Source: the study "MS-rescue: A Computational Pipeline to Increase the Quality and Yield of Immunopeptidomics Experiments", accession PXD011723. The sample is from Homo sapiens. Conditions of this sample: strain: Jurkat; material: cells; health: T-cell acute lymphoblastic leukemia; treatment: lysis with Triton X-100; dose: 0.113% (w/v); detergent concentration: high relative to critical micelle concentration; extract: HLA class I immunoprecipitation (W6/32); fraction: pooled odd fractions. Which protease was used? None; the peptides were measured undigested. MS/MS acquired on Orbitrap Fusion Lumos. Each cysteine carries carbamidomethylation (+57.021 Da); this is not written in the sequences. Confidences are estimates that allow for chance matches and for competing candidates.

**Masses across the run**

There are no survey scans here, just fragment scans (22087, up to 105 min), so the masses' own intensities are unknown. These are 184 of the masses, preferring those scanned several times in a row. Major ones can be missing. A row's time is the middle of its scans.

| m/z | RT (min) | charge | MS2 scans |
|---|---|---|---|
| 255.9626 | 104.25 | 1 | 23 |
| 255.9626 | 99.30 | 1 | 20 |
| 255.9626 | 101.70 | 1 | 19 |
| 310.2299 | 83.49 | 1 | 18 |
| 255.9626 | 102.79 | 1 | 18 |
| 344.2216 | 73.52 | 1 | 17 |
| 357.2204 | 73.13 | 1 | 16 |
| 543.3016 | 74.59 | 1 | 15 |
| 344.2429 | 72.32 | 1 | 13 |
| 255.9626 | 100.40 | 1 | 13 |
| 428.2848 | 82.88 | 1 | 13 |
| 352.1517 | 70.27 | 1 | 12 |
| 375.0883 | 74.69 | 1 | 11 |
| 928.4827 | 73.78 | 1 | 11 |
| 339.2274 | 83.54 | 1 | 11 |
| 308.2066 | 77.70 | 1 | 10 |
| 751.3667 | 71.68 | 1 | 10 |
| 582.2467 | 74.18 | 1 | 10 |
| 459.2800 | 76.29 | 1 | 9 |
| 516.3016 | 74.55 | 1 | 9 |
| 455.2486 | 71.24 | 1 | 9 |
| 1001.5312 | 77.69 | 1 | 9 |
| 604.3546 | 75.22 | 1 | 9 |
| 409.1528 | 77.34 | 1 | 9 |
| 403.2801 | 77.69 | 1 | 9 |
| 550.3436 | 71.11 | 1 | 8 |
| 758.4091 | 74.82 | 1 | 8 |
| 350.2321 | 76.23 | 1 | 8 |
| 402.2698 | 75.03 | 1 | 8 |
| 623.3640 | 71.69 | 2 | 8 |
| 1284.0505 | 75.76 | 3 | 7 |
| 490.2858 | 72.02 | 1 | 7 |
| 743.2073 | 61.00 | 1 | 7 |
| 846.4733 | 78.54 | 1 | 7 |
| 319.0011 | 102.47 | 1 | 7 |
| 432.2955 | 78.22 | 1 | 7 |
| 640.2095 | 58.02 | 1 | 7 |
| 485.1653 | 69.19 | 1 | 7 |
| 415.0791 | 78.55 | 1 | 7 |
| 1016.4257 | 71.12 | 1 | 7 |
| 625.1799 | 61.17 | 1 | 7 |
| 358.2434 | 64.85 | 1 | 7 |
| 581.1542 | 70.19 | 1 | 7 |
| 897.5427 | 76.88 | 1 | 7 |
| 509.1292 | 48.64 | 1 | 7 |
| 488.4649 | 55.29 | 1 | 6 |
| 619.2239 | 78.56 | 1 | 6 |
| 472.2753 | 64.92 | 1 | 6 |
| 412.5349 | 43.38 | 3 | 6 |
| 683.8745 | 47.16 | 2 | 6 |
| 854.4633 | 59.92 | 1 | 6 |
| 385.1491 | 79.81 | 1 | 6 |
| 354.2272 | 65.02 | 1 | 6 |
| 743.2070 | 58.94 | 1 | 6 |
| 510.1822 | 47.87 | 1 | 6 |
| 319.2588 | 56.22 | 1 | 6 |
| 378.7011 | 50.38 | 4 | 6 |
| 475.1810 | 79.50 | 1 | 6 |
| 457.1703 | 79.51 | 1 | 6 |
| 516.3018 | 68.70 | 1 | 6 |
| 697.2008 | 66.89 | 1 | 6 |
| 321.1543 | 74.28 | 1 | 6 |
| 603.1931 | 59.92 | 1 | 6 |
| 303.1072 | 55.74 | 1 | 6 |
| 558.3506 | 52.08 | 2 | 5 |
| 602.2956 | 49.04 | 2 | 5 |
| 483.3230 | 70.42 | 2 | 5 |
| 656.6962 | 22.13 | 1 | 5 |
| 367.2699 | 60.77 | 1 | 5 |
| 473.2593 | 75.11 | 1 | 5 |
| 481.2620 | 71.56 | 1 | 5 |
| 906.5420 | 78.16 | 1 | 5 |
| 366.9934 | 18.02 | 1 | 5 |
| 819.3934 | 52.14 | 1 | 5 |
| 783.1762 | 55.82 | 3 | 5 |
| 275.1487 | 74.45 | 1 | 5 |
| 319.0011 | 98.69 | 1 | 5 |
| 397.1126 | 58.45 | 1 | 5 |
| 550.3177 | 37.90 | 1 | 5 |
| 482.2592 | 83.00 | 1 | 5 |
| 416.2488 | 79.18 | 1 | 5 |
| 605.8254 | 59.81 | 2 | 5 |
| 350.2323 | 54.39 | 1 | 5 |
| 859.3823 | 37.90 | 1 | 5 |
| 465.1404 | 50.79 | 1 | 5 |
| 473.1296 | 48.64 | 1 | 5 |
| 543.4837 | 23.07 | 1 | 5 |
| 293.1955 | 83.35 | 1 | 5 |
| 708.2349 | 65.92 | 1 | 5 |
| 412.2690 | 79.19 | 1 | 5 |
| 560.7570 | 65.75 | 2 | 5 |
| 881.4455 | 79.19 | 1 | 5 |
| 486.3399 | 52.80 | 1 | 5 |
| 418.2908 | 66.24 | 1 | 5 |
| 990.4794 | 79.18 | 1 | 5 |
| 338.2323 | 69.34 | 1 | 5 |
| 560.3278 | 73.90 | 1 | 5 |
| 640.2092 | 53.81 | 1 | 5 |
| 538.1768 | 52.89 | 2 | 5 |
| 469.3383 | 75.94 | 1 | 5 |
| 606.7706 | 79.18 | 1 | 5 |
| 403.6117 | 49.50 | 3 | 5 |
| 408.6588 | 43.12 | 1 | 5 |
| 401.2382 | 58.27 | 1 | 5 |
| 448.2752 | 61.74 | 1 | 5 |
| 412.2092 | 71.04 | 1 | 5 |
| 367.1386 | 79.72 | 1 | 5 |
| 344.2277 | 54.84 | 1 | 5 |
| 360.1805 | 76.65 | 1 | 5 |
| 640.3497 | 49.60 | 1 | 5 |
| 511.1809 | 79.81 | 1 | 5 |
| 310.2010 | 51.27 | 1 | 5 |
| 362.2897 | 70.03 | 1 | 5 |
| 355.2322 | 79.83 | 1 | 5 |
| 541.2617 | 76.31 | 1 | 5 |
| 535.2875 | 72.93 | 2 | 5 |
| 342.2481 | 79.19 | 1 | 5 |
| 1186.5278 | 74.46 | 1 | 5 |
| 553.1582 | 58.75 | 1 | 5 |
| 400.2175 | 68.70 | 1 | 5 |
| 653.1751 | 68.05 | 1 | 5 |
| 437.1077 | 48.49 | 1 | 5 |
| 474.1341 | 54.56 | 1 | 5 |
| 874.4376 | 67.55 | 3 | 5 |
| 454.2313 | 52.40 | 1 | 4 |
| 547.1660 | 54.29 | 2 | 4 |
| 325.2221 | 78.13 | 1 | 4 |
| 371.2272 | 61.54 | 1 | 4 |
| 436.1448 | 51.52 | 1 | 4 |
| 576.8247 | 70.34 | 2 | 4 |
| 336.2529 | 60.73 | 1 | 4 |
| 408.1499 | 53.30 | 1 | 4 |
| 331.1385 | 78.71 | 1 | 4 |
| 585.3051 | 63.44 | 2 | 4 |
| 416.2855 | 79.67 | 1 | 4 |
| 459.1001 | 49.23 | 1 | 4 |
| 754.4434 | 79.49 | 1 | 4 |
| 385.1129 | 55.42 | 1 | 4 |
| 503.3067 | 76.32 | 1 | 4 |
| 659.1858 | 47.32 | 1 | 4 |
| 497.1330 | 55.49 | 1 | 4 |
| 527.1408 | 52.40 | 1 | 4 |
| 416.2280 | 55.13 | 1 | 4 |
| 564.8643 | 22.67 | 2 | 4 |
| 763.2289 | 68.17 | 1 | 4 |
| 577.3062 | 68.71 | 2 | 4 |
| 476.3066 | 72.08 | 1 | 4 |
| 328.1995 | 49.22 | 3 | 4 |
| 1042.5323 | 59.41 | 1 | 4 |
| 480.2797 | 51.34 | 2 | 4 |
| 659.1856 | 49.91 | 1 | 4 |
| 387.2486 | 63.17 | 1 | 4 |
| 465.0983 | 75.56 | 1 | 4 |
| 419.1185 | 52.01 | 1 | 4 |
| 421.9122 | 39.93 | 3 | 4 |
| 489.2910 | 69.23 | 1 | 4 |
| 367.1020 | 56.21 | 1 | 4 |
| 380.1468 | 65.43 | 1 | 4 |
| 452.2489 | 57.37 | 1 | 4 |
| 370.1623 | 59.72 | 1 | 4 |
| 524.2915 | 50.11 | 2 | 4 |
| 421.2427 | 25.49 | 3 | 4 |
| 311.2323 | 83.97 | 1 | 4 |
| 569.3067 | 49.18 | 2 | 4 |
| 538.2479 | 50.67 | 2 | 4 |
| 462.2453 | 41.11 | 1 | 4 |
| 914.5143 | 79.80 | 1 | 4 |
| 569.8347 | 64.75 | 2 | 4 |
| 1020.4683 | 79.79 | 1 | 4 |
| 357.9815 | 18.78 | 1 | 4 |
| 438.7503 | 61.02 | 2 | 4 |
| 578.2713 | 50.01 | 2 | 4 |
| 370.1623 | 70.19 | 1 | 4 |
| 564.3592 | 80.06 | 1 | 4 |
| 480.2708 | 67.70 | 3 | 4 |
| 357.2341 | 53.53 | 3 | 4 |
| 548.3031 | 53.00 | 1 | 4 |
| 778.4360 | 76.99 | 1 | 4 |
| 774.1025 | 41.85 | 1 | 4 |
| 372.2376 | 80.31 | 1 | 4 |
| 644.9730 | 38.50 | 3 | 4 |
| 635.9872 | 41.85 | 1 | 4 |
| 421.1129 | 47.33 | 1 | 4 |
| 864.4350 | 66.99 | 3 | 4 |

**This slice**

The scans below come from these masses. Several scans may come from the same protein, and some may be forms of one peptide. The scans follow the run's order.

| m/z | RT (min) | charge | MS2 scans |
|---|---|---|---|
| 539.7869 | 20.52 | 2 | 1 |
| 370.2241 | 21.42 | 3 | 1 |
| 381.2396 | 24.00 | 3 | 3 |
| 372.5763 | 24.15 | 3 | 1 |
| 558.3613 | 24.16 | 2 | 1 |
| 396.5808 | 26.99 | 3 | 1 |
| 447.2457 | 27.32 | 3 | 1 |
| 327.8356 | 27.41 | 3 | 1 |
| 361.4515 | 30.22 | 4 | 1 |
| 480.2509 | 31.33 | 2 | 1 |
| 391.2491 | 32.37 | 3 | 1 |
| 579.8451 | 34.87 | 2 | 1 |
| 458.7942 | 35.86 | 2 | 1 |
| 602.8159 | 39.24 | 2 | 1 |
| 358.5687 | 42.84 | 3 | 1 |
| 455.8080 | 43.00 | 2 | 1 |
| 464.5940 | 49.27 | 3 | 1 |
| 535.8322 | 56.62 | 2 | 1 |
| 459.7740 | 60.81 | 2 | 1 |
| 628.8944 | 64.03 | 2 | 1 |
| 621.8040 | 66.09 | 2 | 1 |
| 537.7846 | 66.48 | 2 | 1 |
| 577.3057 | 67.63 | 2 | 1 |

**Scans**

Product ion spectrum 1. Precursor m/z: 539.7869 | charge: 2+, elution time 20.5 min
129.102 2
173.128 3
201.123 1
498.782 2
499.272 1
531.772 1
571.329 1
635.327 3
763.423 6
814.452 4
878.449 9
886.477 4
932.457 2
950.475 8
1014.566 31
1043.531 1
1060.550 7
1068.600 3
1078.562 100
Suggested sequence: SLDKAM[Oxidation]RNK
Confidence: probable, 90%
Close rivals: -
Fragment matches:
y5	635.327
y6 +K	763.423
y7 +D	878.449
b2 +SL	201.123
b8	932.457
y1-H2O	129.102
y5-CH4SO	571.329
y7-CH4SO	814.452
a2	173.128
precursor	1078.562

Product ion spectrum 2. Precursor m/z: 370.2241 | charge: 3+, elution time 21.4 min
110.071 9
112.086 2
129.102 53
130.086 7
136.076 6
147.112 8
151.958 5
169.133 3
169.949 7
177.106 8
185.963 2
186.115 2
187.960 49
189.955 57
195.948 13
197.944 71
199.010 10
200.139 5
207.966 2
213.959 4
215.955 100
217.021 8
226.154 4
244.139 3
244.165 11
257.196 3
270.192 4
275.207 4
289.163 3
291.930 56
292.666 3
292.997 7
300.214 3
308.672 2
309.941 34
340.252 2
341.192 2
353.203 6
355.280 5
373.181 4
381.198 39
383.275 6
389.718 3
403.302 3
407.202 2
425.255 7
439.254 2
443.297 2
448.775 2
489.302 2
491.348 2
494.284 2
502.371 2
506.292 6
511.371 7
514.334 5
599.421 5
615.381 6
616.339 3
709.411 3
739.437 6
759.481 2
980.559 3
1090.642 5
Suggested sequence: RSHLTAAKPK
Confidence: probable, 90%
Close rivals: -
Fragment matches:
y1 +K	147.112
y2 +P	244.165
y4 +AK	443.297
y5 +A	514.334
y6 +T	615.381
b2 +RS	244.139
b3 +H	381.198
b4 +L	494.284
y1-H2O	129.102
y1-NH3	130.086
y2-H2O	226.154
b5-H2O²⁺	289.163
a3	353.203
immonium H	110.071
immonium R-NH3	112.086

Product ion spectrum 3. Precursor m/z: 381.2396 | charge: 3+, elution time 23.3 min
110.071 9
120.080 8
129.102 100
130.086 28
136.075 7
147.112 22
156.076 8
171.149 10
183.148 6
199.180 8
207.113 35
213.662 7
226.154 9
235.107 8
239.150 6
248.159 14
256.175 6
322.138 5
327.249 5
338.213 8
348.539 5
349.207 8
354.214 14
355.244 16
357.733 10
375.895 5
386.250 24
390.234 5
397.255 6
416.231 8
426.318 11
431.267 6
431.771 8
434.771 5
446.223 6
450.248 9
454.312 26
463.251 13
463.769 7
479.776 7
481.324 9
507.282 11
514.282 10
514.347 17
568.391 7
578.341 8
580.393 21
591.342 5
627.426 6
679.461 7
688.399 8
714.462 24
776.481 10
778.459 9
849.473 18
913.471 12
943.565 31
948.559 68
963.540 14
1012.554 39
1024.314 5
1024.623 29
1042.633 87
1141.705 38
Suggested sequence: VVRVPKNTTK
Confidence: confident, 99%
Close rivals: -
Fragment matches:
y1 +K	147.112
y2 +T	248.159
y3 +T	349.207
y4 +N	463.251
y5 +K	591.342
y6 +P	688.399
y8 +RV	943.565
y9 +V	1042.633
b3 +VVR	355.244
b4 +V	454.312
b6 +PK	679.461
b7²⁺ +N	397.255
y1-H2O	129.102
y1-NH3	130.086
y4-NH3	446.223
y8-NH3²⁺	463.769
y9-H2O	1024.623
b7-NH3	776.481
a2	171.149
a3	327.249
a4	426.318
precursor	1141.705
internal-RVPK	481.324

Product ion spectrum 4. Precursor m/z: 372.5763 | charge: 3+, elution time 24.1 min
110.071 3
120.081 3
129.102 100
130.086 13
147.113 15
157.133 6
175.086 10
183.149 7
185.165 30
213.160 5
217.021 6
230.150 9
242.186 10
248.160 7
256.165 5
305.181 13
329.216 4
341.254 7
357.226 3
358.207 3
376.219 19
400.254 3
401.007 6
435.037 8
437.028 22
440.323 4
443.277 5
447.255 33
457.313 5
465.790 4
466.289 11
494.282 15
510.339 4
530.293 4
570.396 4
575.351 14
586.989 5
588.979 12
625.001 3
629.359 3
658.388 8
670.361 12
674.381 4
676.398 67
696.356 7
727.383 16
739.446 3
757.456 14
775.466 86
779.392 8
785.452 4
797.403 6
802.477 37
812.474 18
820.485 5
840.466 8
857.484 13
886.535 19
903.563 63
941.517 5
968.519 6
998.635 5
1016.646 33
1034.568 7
Suggested sequence: VLKVTKAAGTK
Confidence: confident, 99%
Close rivals: -
Fragment matches:
y1 +K	147.113
y2 +T	248.160
y3 +G	305.181
y4 +A	376.219
y5 +A	447.255
y6 +K	575.351
y7 +T	676.398
y8 +V	775.466
y9 +K	903.563
y10 +L	1016.646
b2 +VL	213.160
b3 +K	341.254
b4 +V	440.323
y1-H2O	129.102
y1-NH3	130.086
y2-H2O	230.150
y4-H2O	358.207
y7-H2O	658.388
y8-H2O	757.456
y9-NH3	886.535
y9-H2O²⁺	443.277
y10-H2O	998.635
a2	185.165
internal-LK	242.186
internal-KVT	329.216
internal-VTKA	400.254
internal-KVTK	457.313

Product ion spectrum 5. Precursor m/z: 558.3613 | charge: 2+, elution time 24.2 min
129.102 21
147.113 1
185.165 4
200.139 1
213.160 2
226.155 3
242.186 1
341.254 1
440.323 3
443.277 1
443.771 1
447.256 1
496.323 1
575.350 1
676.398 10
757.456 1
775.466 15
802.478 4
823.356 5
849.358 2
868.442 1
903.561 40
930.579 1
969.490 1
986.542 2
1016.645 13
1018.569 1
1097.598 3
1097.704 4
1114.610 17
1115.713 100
Same neutral mass as scan 4, in a different charge state and at about the same time. The peaks in common include that scan's b4, y1, y5, y6, y7, y8, y9 and y10.
Suggested sequence: VLKVTKAAGTK
Confidence: confident, 99%
Close rivals: -
Fragment matches:
y1 +K	147.113
y5	447.256
y6 +K	575.350
y7 +T	676.398
y8 +V	775.466
y9 +K	903.561
y10 +L	1016.645
b2 +VL	213.160
b3 +K	341.254
b4 +V	440.323
y1-H2O	129.102
y8-H2O	757.456
y9-H2O²⁺	443.277
y9-NH3²⁺	443.771
a2	185.165
precursor	1115.713

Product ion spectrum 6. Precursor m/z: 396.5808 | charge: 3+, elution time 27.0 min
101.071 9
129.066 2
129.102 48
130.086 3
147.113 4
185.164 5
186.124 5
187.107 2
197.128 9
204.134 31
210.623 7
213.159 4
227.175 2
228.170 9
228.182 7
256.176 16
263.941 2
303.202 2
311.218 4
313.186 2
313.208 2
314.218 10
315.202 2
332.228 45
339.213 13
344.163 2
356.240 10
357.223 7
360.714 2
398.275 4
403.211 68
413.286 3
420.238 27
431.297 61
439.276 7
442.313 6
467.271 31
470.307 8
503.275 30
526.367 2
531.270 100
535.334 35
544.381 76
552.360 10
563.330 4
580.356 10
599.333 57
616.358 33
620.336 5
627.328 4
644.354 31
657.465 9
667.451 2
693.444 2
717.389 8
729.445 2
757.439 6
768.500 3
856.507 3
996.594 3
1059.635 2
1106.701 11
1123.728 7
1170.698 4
Suggested sequence: RVM[Oxidation]QIIVKGK
Confidence: confident, 99%
Close rivals: -
Fragment matches:
y1 +K	147.113
y2 +G	204.134
y3 +K	332.228
y4 +V	431.297
y5 +I	544.381
y6 +I	657.465
b2 +RV	256.176
b3 +M[Oxidation]	403.211
b4 +Q	531.270
b5 +I	644.354
b6 +I	757.439
b7 +V	856.507
y1-H2O	129.102
y1-NH3	130.086
y2-H2O	186.124
y2-NH3	187.107
y3-H2O	314.218
y3-NH3	315.202
y4-H2O	413.286
y7-NH3	768.500
b3-CH4SO	339.213
b4-CH4SO	467.271
b5-CH4SO	580.356
b5-NH3	627.328
b6-CH4SO	693.444
a2	228.182
a4	503.275
a5	616.358
a6	729.445
internal-IV-CO	185.164
internal-IV	213.159
internal-II	227.175
internal-VK	228.170
internal-IVKG	398.275
immonium Q	101.071

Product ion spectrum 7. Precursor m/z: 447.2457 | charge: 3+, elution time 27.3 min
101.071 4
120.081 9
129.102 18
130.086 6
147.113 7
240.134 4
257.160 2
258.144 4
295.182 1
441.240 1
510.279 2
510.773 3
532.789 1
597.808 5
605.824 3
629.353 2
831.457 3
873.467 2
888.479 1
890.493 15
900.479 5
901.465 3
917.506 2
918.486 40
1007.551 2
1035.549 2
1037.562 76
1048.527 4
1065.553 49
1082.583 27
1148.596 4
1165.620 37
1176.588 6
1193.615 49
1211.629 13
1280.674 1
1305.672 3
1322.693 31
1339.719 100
Suggested sequence: RIYRGAGGSFQK
Confidence: probable, 90%
Close rivals: -
Fragment matches:
y1 +K	147.113
b4²⁺	295.182
b8	831.457
b9 +S	918.486
b10 +F	1065.553
b11 +Q	1193.615
y1-H2O	129.102
y1-NH3	130.086
y2-H2O	257.160
y2-NH3	258.144
b5-NH3	629.353
b9-H2O	900.479
b9-NH3	901.465
b10-NH3	1048.527
b11-NH3	1176.588
a9	890.493
a10	1037.562
a11	1165.620
precursor-H2O³⁺	441.240
precursor	1339.719
immonium Q	101.071
immonium F	120.081

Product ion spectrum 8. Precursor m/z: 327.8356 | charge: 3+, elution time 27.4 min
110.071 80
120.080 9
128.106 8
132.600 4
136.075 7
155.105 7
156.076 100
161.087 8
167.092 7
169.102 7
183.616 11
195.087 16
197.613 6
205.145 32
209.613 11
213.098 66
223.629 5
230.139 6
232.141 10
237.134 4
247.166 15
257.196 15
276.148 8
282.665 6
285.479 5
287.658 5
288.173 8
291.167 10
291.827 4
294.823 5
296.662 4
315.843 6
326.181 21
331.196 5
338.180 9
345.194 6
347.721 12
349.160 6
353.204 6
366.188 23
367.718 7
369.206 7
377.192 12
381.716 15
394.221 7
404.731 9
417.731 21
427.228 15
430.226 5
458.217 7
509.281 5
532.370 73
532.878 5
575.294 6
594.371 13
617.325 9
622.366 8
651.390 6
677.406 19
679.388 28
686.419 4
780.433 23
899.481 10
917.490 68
Suggested sequence: M[Oxidation]PRGPTLGH
Confidence: confident, 99%
Close rivals: -
Fragment matches:
y1 +H	156.076
y2 +G	213.098
y3 +L	326.181
y4 +T	427.228
y7²⁺ +RGP	369.206
y8²⁺ +P	417.731
b4	458.217
y2-H2O	195.087
b4-CH4SO	394.221
internal-PRGPT	509.281
internal-PRGPTL	622.366
immonium H	110.071

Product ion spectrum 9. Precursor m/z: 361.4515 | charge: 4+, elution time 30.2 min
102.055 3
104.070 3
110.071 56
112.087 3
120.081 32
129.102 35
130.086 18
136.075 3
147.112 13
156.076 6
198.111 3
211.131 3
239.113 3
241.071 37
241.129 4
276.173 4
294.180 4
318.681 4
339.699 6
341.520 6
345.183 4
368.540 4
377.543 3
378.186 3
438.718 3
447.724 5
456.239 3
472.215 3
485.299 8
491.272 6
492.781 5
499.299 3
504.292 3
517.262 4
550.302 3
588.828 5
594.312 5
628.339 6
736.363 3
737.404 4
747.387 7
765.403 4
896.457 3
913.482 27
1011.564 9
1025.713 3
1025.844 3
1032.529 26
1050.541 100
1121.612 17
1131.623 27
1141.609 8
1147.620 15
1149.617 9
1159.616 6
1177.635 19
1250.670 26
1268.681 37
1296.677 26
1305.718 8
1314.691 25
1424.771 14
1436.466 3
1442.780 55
Suggested sequence: HTRLAGEERVFK
Confidence: confident, 99%
Close rivals: -
Fragment matches:
y1 +K	147.112
y2 +F	294.180
y5²⁺ +ERV	339.699
y11	1305.718
b2 +HT	239.113
b3²⁺ +R	198.111
b6²⁺ +LAG	318.681
b7 +E	765.403
b8²⁺ +E	447.724
b9 +R	1050.541
b10 +V	1149.617
b11 +F	1296.677
y1-H2O	129.102
y1-NH3	130.086
b3-NH3	378.186
b4-NH3	491.272
b7-H2O	747.387
b8-H2O²⁺	438.718
b9-H2O	1032.529
b9-NH3²⁺	517.262
a7	737.404
a10	1121.612
a11	1268.681
precursor	1442.780
internal-GEER	472.215
immonium E	102.055
immonium H	110.071
immonium R-NH3	112.087
immonium F	120.081

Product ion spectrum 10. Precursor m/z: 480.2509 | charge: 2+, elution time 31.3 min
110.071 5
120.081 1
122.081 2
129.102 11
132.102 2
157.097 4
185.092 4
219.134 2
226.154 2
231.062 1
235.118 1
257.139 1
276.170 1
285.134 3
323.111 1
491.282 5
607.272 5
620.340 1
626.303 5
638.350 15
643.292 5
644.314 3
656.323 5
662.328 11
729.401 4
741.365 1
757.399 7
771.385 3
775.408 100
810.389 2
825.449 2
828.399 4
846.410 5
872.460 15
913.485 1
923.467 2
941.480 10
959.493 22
Suggested sequence: SPHFKSGSL
Confidence: confident, 99%
Close rivals: -
Fragment matches:
y1 +L	132.102
y2 +S	219.134
y5 +KSG	491.282
y6 +F	638.350
y7 +H	775.408
y8 +P	872.460
b2 +SP	185.092
b7	741.365
b8 +S	828.399
y6-H2O	620.340
y7-H2O	757.399
b8-H2O	810.389
a2	157.097
precursor	959.493
internal-PH	235.118
internal-HF-CO	257.139
internal-FK	276.170
internal-HF	285.134
immonium H	110.071
immonium F	120.081

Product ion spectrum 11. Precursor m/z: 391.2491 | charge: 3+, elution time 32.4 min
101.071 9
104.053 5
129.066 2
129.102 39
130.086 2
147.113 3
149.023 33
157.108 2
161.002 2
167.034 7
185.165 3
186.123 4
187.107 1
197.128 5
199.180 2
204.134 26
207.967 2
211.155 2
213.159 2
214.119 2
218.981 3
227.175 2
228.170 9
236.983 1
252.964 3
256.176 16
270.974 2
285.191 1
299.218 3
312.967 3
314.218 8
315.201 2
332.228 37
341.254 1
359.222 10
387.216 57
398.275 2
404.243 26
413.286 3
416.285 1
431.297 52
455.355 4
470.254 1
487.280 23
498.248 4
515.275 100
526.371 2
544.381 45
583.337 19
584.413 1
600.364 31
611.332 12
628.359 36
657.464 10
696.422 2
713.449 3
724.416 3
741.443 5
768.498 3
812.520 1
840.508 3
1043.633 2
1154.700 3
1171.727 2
Relative to scan 6, the neutral mass is about 16.00 Da lighter. The peaks in common include that scan's b2, y1, y2, y3, y4, y5 and y6. Moved by the same mass: that scan's b3 to 387.216, b4 to 515.275, b5 to 628.359, b6 to 741.443, b7 to 840.508.
Suggested sequence: RVMQIIVKGK
Confidence: confident, 99%
Close rivals: -
Fragment matches:
y1 +K	147.113
y2 +G	204.134
y3 +K	332.228
y4 +V	431.297
y5 +I	544.381
y6 +I	657.464
b2 +RV	256.176
b3 +M	387.216
b4 +Q	515.275
b5 +I	628.359
b6 +I	741.443
b7 +V	840.508
y1-H2O	129.102
y1-NH3	130.086
y2-H2O	186.123
y2-NH3	187.107
y3-H2O	314.218
y3-NH3	315.201
y4-H2O	413.286
y7-NH3	768.498
b4-NH3	498.248
b5-NH3	611.332
b6-NH3	724.416
a3	359.222
a4	487.280
a5	600.364
a6	713.449
a7	812.520
precursor	1171.727
internal-IV-CO	185.165
internal-II-CO	199.180
internal-IV	213.159
internal-II	227.175
internal-VK	228.170
internal-VKG	285.191
internal-IVK	341.254
internal-IVKG	398.275
immonium Q	101.071
immonium M	104.053

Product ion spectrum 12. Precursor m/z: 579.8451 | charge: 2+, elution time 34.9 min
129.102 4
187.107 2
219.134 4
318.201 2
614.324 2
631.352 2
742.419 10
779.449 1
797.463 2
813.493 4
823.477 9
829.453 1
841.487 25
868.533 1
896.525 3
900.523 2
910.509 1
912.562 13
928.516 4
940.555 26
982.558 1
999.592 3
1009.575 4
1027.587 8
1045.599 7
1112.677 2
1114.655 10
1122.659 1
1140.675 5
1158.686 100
Suggested sequence: TPRGTTKVVSI
Confidence: confident, 99%
Close rivals: -
Fragment matches:
y2 +SI	219.134
y3 +V	318.201
b6	614.324
b7 +K	742.419
b8 +V	841.487
b9 +V	940.555
b10 +S	1027.587
b8-H2O	823.477
b10-H2O	1009.575
a8	813.493
a9	912.562
a10	999.592
precursor	1158.686

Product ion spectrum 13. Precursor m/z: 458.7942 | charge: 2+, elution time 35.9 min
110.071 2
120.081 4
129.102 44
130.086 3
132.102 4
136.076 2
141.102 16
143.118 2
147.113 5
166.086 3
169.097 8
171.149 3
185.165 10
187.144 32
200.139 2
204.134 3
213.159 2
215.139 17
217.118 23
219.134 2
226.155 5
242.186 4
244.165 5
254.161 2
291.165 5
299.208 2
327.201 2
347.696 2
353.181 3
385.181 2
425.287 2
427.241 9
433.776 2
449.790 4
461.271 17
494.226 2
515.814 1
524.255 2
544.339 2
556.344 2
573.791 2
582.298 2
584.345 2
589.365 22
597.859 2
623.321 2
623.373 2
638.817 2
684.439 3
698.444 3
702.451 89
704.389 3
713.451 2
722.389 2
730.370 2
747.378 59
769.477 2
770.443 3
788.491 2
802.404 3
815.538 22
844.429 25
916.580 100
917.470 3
Suggested sequence: TLLKGISGK
Confidence: confident, 99%
Close rivals: -
Fragment matches:
y1 +K	147.113
y2 +G	204.134
y3 +S	291.165
y5 +GI	461.271
y6 +K	589.365
y7 +L	702.451
y8 +L	815.538
b2 +TL	215.139
b7	713.451
y1-H2O	129.102
y1-NH3	130.086
y7-H2O	684.439
a2	187.144
precursor-H2O²⁺	449.790
precursor	916.580
internal-LKG	299.208

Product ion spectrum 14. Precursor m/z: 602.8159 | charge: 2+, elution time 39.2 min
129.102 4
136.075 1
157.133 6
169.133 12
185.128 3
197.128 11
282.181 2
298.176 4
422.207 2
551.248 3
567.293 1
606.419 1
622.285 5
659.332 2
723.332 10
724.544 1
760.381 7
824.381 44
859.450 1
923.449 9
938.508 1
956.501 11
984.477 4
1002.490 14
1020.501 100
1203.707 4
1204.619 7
Suggested sequence: ALPVTTAEGM[Oxidation]AK
Confidence: confident, 99%
Close rivals: -
Fragment matches:
y4	422.207
y5 +E	551.248
y6 +A	622.285
y7 +T	723.332
y8 +T	824.381
y9 +V	923.449
y10 +P	1020.501
y11²⁺ +L	567.293
b2 +AL	185.128
b3 +P	282.181
y1-H2O	129.102
y7-CH4SO	659.332
y8-CH4SO	760.381
y9-CH4SO	859.450
y10-CH4SO	956.501
y10-H2O	1002.490
a2	157.133
precursor	1204.619
internal-PV-CO	169.133
internal-PV	197.128
internal-PVT	298.176

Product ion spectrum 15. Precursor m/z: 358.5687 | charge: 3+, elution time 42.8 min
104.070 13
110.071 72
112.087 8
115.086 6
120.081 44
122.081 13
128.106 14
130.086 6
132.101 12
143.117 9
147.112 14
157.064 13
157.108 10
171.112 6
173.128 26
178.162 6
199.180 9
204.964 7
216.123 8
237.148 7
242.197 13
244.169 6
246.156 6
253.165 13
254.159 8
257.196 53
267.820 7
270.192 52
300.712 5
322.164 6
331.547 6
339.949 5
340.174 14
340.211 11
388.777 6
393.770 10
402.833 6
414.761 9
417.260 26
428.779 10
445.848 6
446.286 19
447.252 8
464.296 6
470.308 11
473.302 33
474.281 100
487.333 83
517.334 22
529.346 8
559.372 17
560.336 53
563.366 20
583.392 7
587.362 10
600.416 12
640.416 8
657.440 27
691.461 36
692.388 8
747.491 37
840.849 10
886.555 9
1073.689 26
Suggested sequence: RLFGLIRAK
Confidence: confident, 99%
Close rivals: -
Fragment matches:
y1 +K	147.112
y4 +IRA	487.333
y4²⁺	244.169
y5 +L	600.416
y5²⁺	300.712
y6 +G	657.440
b2 +RL	270.192
b3 +F	417.260
b4 +G	474.281
b5 +L	587.362
b7²⁺ +IR	428.779
b8²⁺ +A	464.296
y1-NH3	130.086
y4-NH3	470.308
y5-NH3	583.392
y6-NH3	640.416
b2-NH3	253.165
a2	242.197
a4	446.286
a5	559.372
precursor	1073.689
immonium R-NH3	112.087
immonium F	120.081

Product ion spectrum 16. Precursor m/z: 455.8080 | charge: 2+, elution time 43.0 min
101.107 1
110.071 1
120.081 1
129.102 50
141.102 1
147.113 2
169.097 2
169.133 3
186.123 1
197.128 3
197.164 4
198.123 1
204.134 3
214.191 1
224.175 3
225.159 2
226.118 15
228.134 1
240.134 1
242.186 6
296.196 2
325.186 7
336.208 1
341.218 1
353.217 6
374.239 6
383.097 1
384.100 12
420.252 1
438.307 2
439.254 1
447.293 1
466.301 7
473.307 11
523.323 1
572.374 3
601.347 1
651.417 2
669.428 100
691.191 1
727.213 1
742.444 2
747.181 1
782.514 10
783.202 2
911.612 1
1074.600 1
Suggested sequence: KLPVVGIGK
Confidence: confident, 99%
Close rivals: -
Fragment matches:
y1 +K	147.113
y2 +G	204.134
y4 +GI	374.239
y5 +V	473.307
y6 +V	572.374
y7 +P	669.428
y8 +L	782.514
b2 +KL	242.186
b4 +PV	438.307
y1-H2O	129.102
y2-H2O	186.123
b2-H2O	224.175
b2-NH3	225.159
a1	101.107
a2	214.191
precursor-NH3²⁺	447.293
internal-PV-CO	169.133
internal-PV	197.128
internal-GIG	228.134
internal-PVV	296.196
internal-PVVG	353.217
internal-PVVGI	466.301
internal-PVVGIG	523.323

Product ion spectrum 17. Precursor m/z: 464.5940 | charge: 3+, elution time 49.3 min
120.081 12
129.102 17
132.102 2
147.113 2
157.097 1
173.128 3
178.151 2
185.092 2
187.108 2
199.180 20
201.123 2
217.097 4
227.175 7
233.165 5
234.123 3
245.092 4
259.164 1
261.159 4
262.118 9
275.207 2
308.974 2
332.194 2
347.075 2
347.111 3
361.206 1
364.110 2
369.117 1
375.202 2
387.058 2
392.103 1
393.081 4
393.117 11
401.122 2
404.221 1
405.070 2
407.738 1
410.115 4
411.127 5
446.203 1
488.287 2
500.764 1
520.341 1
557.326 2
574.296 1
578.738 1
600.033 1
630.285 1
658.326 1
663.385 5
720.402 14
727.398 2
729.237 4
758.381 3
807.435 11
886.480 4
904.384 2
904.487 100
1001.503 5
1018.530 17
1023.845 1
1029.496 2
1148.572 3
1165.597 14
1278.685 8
Suggested sequence: LLFNPSGPYQKK
Confidence: confident, 99%
Close rivals: -
Fragment matches:
y1 +K	147.113
y2 +K	275.207
y5 +PYQ	663.385
y5²⁺	332.194
y6 +G	720.402
y7 +S	807.435
y7²⁺	404.221
y8 +P	904.487
y9 +N	1018.530
y10 +F	1165.597
y11 +L	1278.685
b2 +LL	227.175
b4 +FN	488.287
y1-H2O	129.102
y8-H2O	886.480
y9-NH3	1001.503
y9-H2O²⁺	500.764
y10-NH3	1148.572
y10-H2O²⁺	574.296
a2	199.180
internal-PS-CO	157.097
internal-PS	185.092
internal-LF-CO	233.165
internal-FN-CO	234.123
internal-LF	261.159
internal-FN	262.118
internal-LFN	375.202
internal-FNPS	446.203
internal-PSGPYQ	630.285
immonium F	120.081

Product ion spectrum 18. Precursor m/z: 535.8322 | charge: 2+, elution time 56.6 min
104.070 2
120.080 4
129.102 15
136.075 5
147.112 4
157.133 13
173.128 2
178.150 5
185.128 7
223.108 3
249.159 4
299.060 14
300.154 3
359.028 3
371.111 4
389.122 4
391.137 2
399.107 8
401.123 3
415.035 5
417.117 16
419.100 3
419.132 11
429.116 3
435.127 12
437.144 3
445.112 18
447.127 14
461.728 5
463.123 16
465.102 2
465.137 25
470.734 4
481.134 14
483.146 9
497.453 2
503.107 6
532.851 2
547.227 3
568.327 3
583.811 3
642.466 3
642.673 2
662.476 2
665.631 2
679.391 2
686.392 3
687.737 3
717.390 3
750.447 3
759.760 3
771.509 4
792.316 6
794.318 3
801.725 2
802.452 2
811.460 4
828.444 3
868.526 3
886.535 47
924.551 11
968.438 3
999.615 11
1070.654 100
Suggested sequence: ALDEIRLLK
Confidence: confident, 99%
Close rivals: -
Fragment matches:
y1 +K	147.112
y5	642.466
y6 +E	771.509
y7 +D	886.535
y8 +L	999.615
b2 +AL	185.128
b3 +D	300.154
b7	811.460
b8 +L	924.551
y1-H2O	129.102
y7-H2O	868.526
a2	157.133
precursor	1070.654

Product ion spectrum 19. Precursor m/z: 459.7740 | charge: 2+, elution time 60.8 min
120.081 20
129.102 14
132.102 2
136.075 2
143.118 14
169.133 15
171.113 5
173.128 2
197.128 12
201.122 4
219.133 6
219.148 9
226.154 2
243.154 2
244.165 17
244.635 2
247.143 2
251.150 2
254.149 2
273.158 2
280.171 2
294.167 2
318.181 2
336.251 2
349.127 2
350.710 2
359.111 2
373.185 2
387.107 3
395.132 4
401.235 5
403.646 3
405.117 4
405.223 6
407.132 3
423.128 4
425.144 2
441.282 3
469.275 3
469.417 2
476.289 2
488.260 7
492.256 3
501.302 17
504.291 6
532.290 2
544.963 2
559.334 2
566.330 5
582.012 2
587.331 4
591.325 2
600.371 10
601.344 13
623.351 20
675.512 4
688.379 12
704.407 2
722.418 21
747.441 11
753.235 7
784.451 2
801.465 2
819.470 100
Suggested sequence: VPVGPHLSL
Confidence: confident, 99%
Close rivals: -
Fragment matches:
y1 +L	132.102
y2 +S	219.133
y4 +HL	469.275
y5 +P	566.330
y6 +G	623.351
y7 +V	722.418
y8 +P	819.470
b2 +VP	197.128
b6	587.331
b6²⁺	294.167
b7²⁺ +L	350.710
y2-H2O	201.122
y7-H2O	704.407
y8-H2O	801.465
y8-H2O²⁺	401.235
a2	169.133
a6	559.334
internal-HL	251.150
internal-PVG	254.149
internal-GPHL	405.223
internal-PVGPH	488.260
internal-PVGPHL	601.344

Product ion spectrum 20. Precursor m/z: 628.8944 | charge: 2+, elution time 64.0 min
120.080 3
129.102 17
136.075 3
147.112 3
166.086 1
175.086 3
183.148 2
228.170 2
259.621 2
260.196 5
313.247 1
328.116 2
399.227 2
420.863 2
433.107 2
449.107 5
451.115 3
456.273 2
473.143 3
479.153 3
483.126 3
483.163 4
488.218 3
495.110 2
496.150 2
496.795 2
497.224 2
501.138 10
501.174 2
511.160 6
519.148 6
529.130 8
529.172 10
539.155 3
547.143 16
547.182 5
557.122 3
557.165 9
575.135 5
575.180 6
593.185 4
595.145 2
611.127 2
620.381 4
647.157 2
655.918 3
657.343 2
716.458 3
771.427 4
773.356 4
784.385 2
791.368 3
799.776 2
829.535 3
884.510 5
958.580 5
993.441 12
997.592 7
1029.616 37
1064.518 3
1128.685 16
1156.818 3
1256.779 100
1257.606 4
Suggested sequence: KVAEITELILK
Confidence: confident, 99%
Close rivals: -
Fragment matches:
y1 +K	147.112
y2 +L	260.196
y6	716.458
y7 +I	829.535
y8 +E	958.580
y9 +A	1029.616
y10 +V	1128.685
b2 +KV	228.170
b7	771.427
b8 +L	884.510
b9 +I	997.592
y1-H2O	129.102
precursor-NH3²⁺	620.381
precursor	1256.779

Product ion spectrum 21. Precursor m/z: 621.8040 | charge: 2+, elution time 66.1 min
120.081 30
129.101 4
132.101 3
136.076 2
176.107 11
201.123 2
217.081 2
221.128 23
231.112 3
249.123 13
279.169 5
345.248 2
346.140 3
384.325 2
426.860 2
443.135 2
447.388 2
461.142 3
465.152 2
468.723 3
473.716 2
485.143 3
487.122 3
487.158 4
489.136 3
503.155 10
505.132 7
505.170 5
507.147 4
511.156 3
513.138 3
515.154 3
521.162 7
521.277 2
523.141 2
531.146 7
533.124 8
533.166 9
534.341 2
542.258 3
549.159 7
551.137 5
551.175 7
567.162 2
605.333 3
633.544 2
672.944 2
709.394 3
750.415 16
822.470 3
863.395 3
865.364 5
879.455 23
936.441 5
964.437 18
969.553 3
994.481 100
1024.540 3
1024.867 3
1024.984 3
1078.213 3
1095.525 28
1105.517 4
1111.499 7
Suggested sequence: FTDEESRVFL
Confidence: confident, 99%
Close rivals: -
Fragment matches:
y1 +L	132.101
y2 +F	279.169
y4 +RV	534.341
y6 +ES	750.415
y7 +E	879.455
y8 +D	994.481
y9 +T	1095.525
b2 +FT	249.123
b7	865.364
b8 +V	964.437
b9 +F	1111.499
b2-H2O	231.112
b3-H2O	346.140
b8-H2O²⁺	473.716
a2	221.128
a8	936.441
internal-TD	217.081
immonium F	120.081

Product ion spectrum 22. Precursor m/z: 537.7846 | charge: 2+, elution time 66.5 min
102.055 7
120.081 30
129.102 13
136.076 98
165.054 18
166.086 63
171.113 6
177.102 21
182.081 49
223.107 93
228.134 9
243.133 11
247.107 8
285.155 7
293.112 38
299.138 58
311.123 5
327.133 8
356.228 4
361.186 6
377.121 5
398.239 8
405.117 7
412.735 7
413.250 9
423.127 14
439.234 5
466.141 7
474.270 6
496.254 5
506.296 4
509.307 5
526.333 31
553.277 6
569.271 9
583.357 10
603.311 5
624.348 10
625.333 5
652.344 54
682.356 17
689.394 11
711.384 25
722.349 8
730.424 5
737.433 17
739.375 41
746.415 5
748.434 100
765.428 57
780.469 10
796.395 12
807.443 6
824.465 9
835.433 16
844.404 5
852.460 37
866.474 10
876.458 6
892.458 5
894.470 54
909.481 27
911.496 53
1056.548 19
Suggested sequence: YYKNIGLGF
Confidence: confident, 99%
Close rivals: -
Fragment matches:
y1 +F	166.086
y2 +G	223.107
y5 +IGL	506.296
y7 +KN	748.434
y8 +Y	911.496
b2 +YY	327.133
b4 +KN	569.271
b5 +I	682.356
b6 +G	739.375
b7 +L	852.460
b8 +G	909.481
y6-NH3	603.311
y8-NH3	894.470
b6-NH3	722.349
b6-H2O²⁺	361.186
b7-NH3	835.433
b8-NH3	892.458
a2	299.138
a6	711.384
a7	824.465
internal-IG	171.113
internal-NI	228.134
internal-NIG	285.155
internal-KNI	356.228
internal-NIGL	398.239
internal-KNIG	413.250
immonium F	120.081
immonium Y	136.076
Probably co-isolated: KYFGGVLEY, 2+, precursor 538.28. Ions: y1 182.081, y2 311.123, b3 439.234, b4 496.254, b5 553.277, b6 652.344, b7 765.428

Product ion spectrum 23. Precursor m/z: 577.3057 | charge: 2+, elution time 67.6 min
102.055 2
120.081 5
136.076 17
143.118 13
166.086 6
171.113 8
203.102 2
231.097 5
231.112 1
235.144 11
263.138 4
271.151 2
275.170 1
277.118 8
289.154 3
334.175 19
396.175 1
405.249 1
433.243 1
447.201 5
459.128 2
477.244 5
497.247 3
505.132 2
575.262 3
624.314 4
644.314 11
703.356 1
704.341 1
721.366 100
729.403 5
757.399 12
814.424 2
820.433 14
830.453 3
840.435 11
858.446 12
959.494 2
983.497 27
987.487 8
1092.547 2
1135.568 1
Suggested sequence: TFLAKCLGPF
Confidence: likely, 75%
Close rivals: LGSHTPGAPAVF, unlikely, 5%; anything else, unlikely, 20%
The evidence is split between these peptides.
Fragment matches (first sequence):
y1 +F	166.086
y2 +P	263.138
b4	433.243
b6 +KC	721.366
b2-H2O	231.112
b6-H2O	703.356
b6-NH3	704.341
a4	405.249
immonium F	120.081

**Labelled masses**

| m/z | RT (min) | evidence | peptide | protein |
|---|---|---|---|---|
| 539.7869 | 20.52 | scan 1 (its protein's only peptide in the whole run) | SLDKAM[Oxidation]RNK | AMOTL1 (rests on one peptide) |
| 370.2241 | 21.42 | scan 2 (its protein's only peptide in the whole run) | RSHLTAAKPK | TANC1 (rests on one peptide) |
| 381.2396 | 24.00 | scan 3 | VVRVPKNTTK | GTF2F1 |
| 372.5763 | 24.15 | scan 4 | VLKVTKAAGTK | RPS11 |
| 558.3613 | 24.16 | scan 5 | VLKVTKAAGTK | RPS11 |
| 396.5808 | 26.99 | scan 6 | RVM[Oxidation]QIIVKGK | PRKCQ |
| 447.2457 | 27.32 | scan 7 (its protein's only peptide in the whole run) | RIYRGAGGSFQK | SCAMP4 (rests on one peptide) |
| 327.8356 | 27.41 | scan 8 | M[Oxidation]PRGPTLGH | YME1L1 |
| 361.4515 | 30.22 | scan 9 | HTRLAGEERVFK | BCLAF1 |
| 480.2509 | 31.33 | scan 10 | SPHFKSGSL | AGL |
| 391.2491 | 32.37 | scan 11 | RVMQIIVKGK | PRKCQ |
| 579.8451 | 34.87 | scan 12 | TPRGTTKVVSI | ZMYM3 |
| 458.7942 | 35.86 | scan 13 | TLLKGISGK | ABCG1 |
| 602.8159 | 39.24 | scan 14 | ALPVTTAEGM[Oxidation]AK | H1-10 |
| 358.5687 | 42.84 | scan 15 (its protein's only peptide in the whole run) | RLFGLIRAK | TRAT1 (rests on one peptide) |
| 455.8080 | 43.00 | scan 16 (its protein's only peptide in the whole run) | KLPVVGIGK | TRMT13 (rests on one peptide) |
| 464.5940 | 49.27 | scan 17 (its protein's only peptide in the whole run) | LLFNPSGPYQKK | CKLF (rests on one peptide) |
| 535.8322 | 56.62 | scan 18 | ALDEIRLLK | SRPK1 |
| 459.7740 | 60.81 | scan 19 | VPVGPHLSL | SIN3A |
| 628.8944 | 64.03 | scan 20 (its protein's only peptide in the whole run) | KVAEITELILK | EXOSC9 (rests on one peptide) |
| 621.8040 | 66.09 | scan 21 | FTDEESRVFL | BCLAF1 |
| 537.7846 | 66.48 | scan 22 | YYKNIGLGF | RPS11 |
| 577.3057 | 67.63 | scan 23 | TFLAKCLGPF (uncertain) | AGL, if the peptide is right |

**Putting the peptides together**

- Scans 4, 5 and 22: 2 peptides of Small ribosomal subunit protein uS17 (RPS11, P62280). These scans cover residues 36-44 and 142-152 of its 158 residues.
- Scans 9 and 21: 2 peptides of Bcl-2-associated transcription factor 1 (BCLAF1, Q9NYF8). These scans cover residues 340-349 and 665-676 of its 920 residues.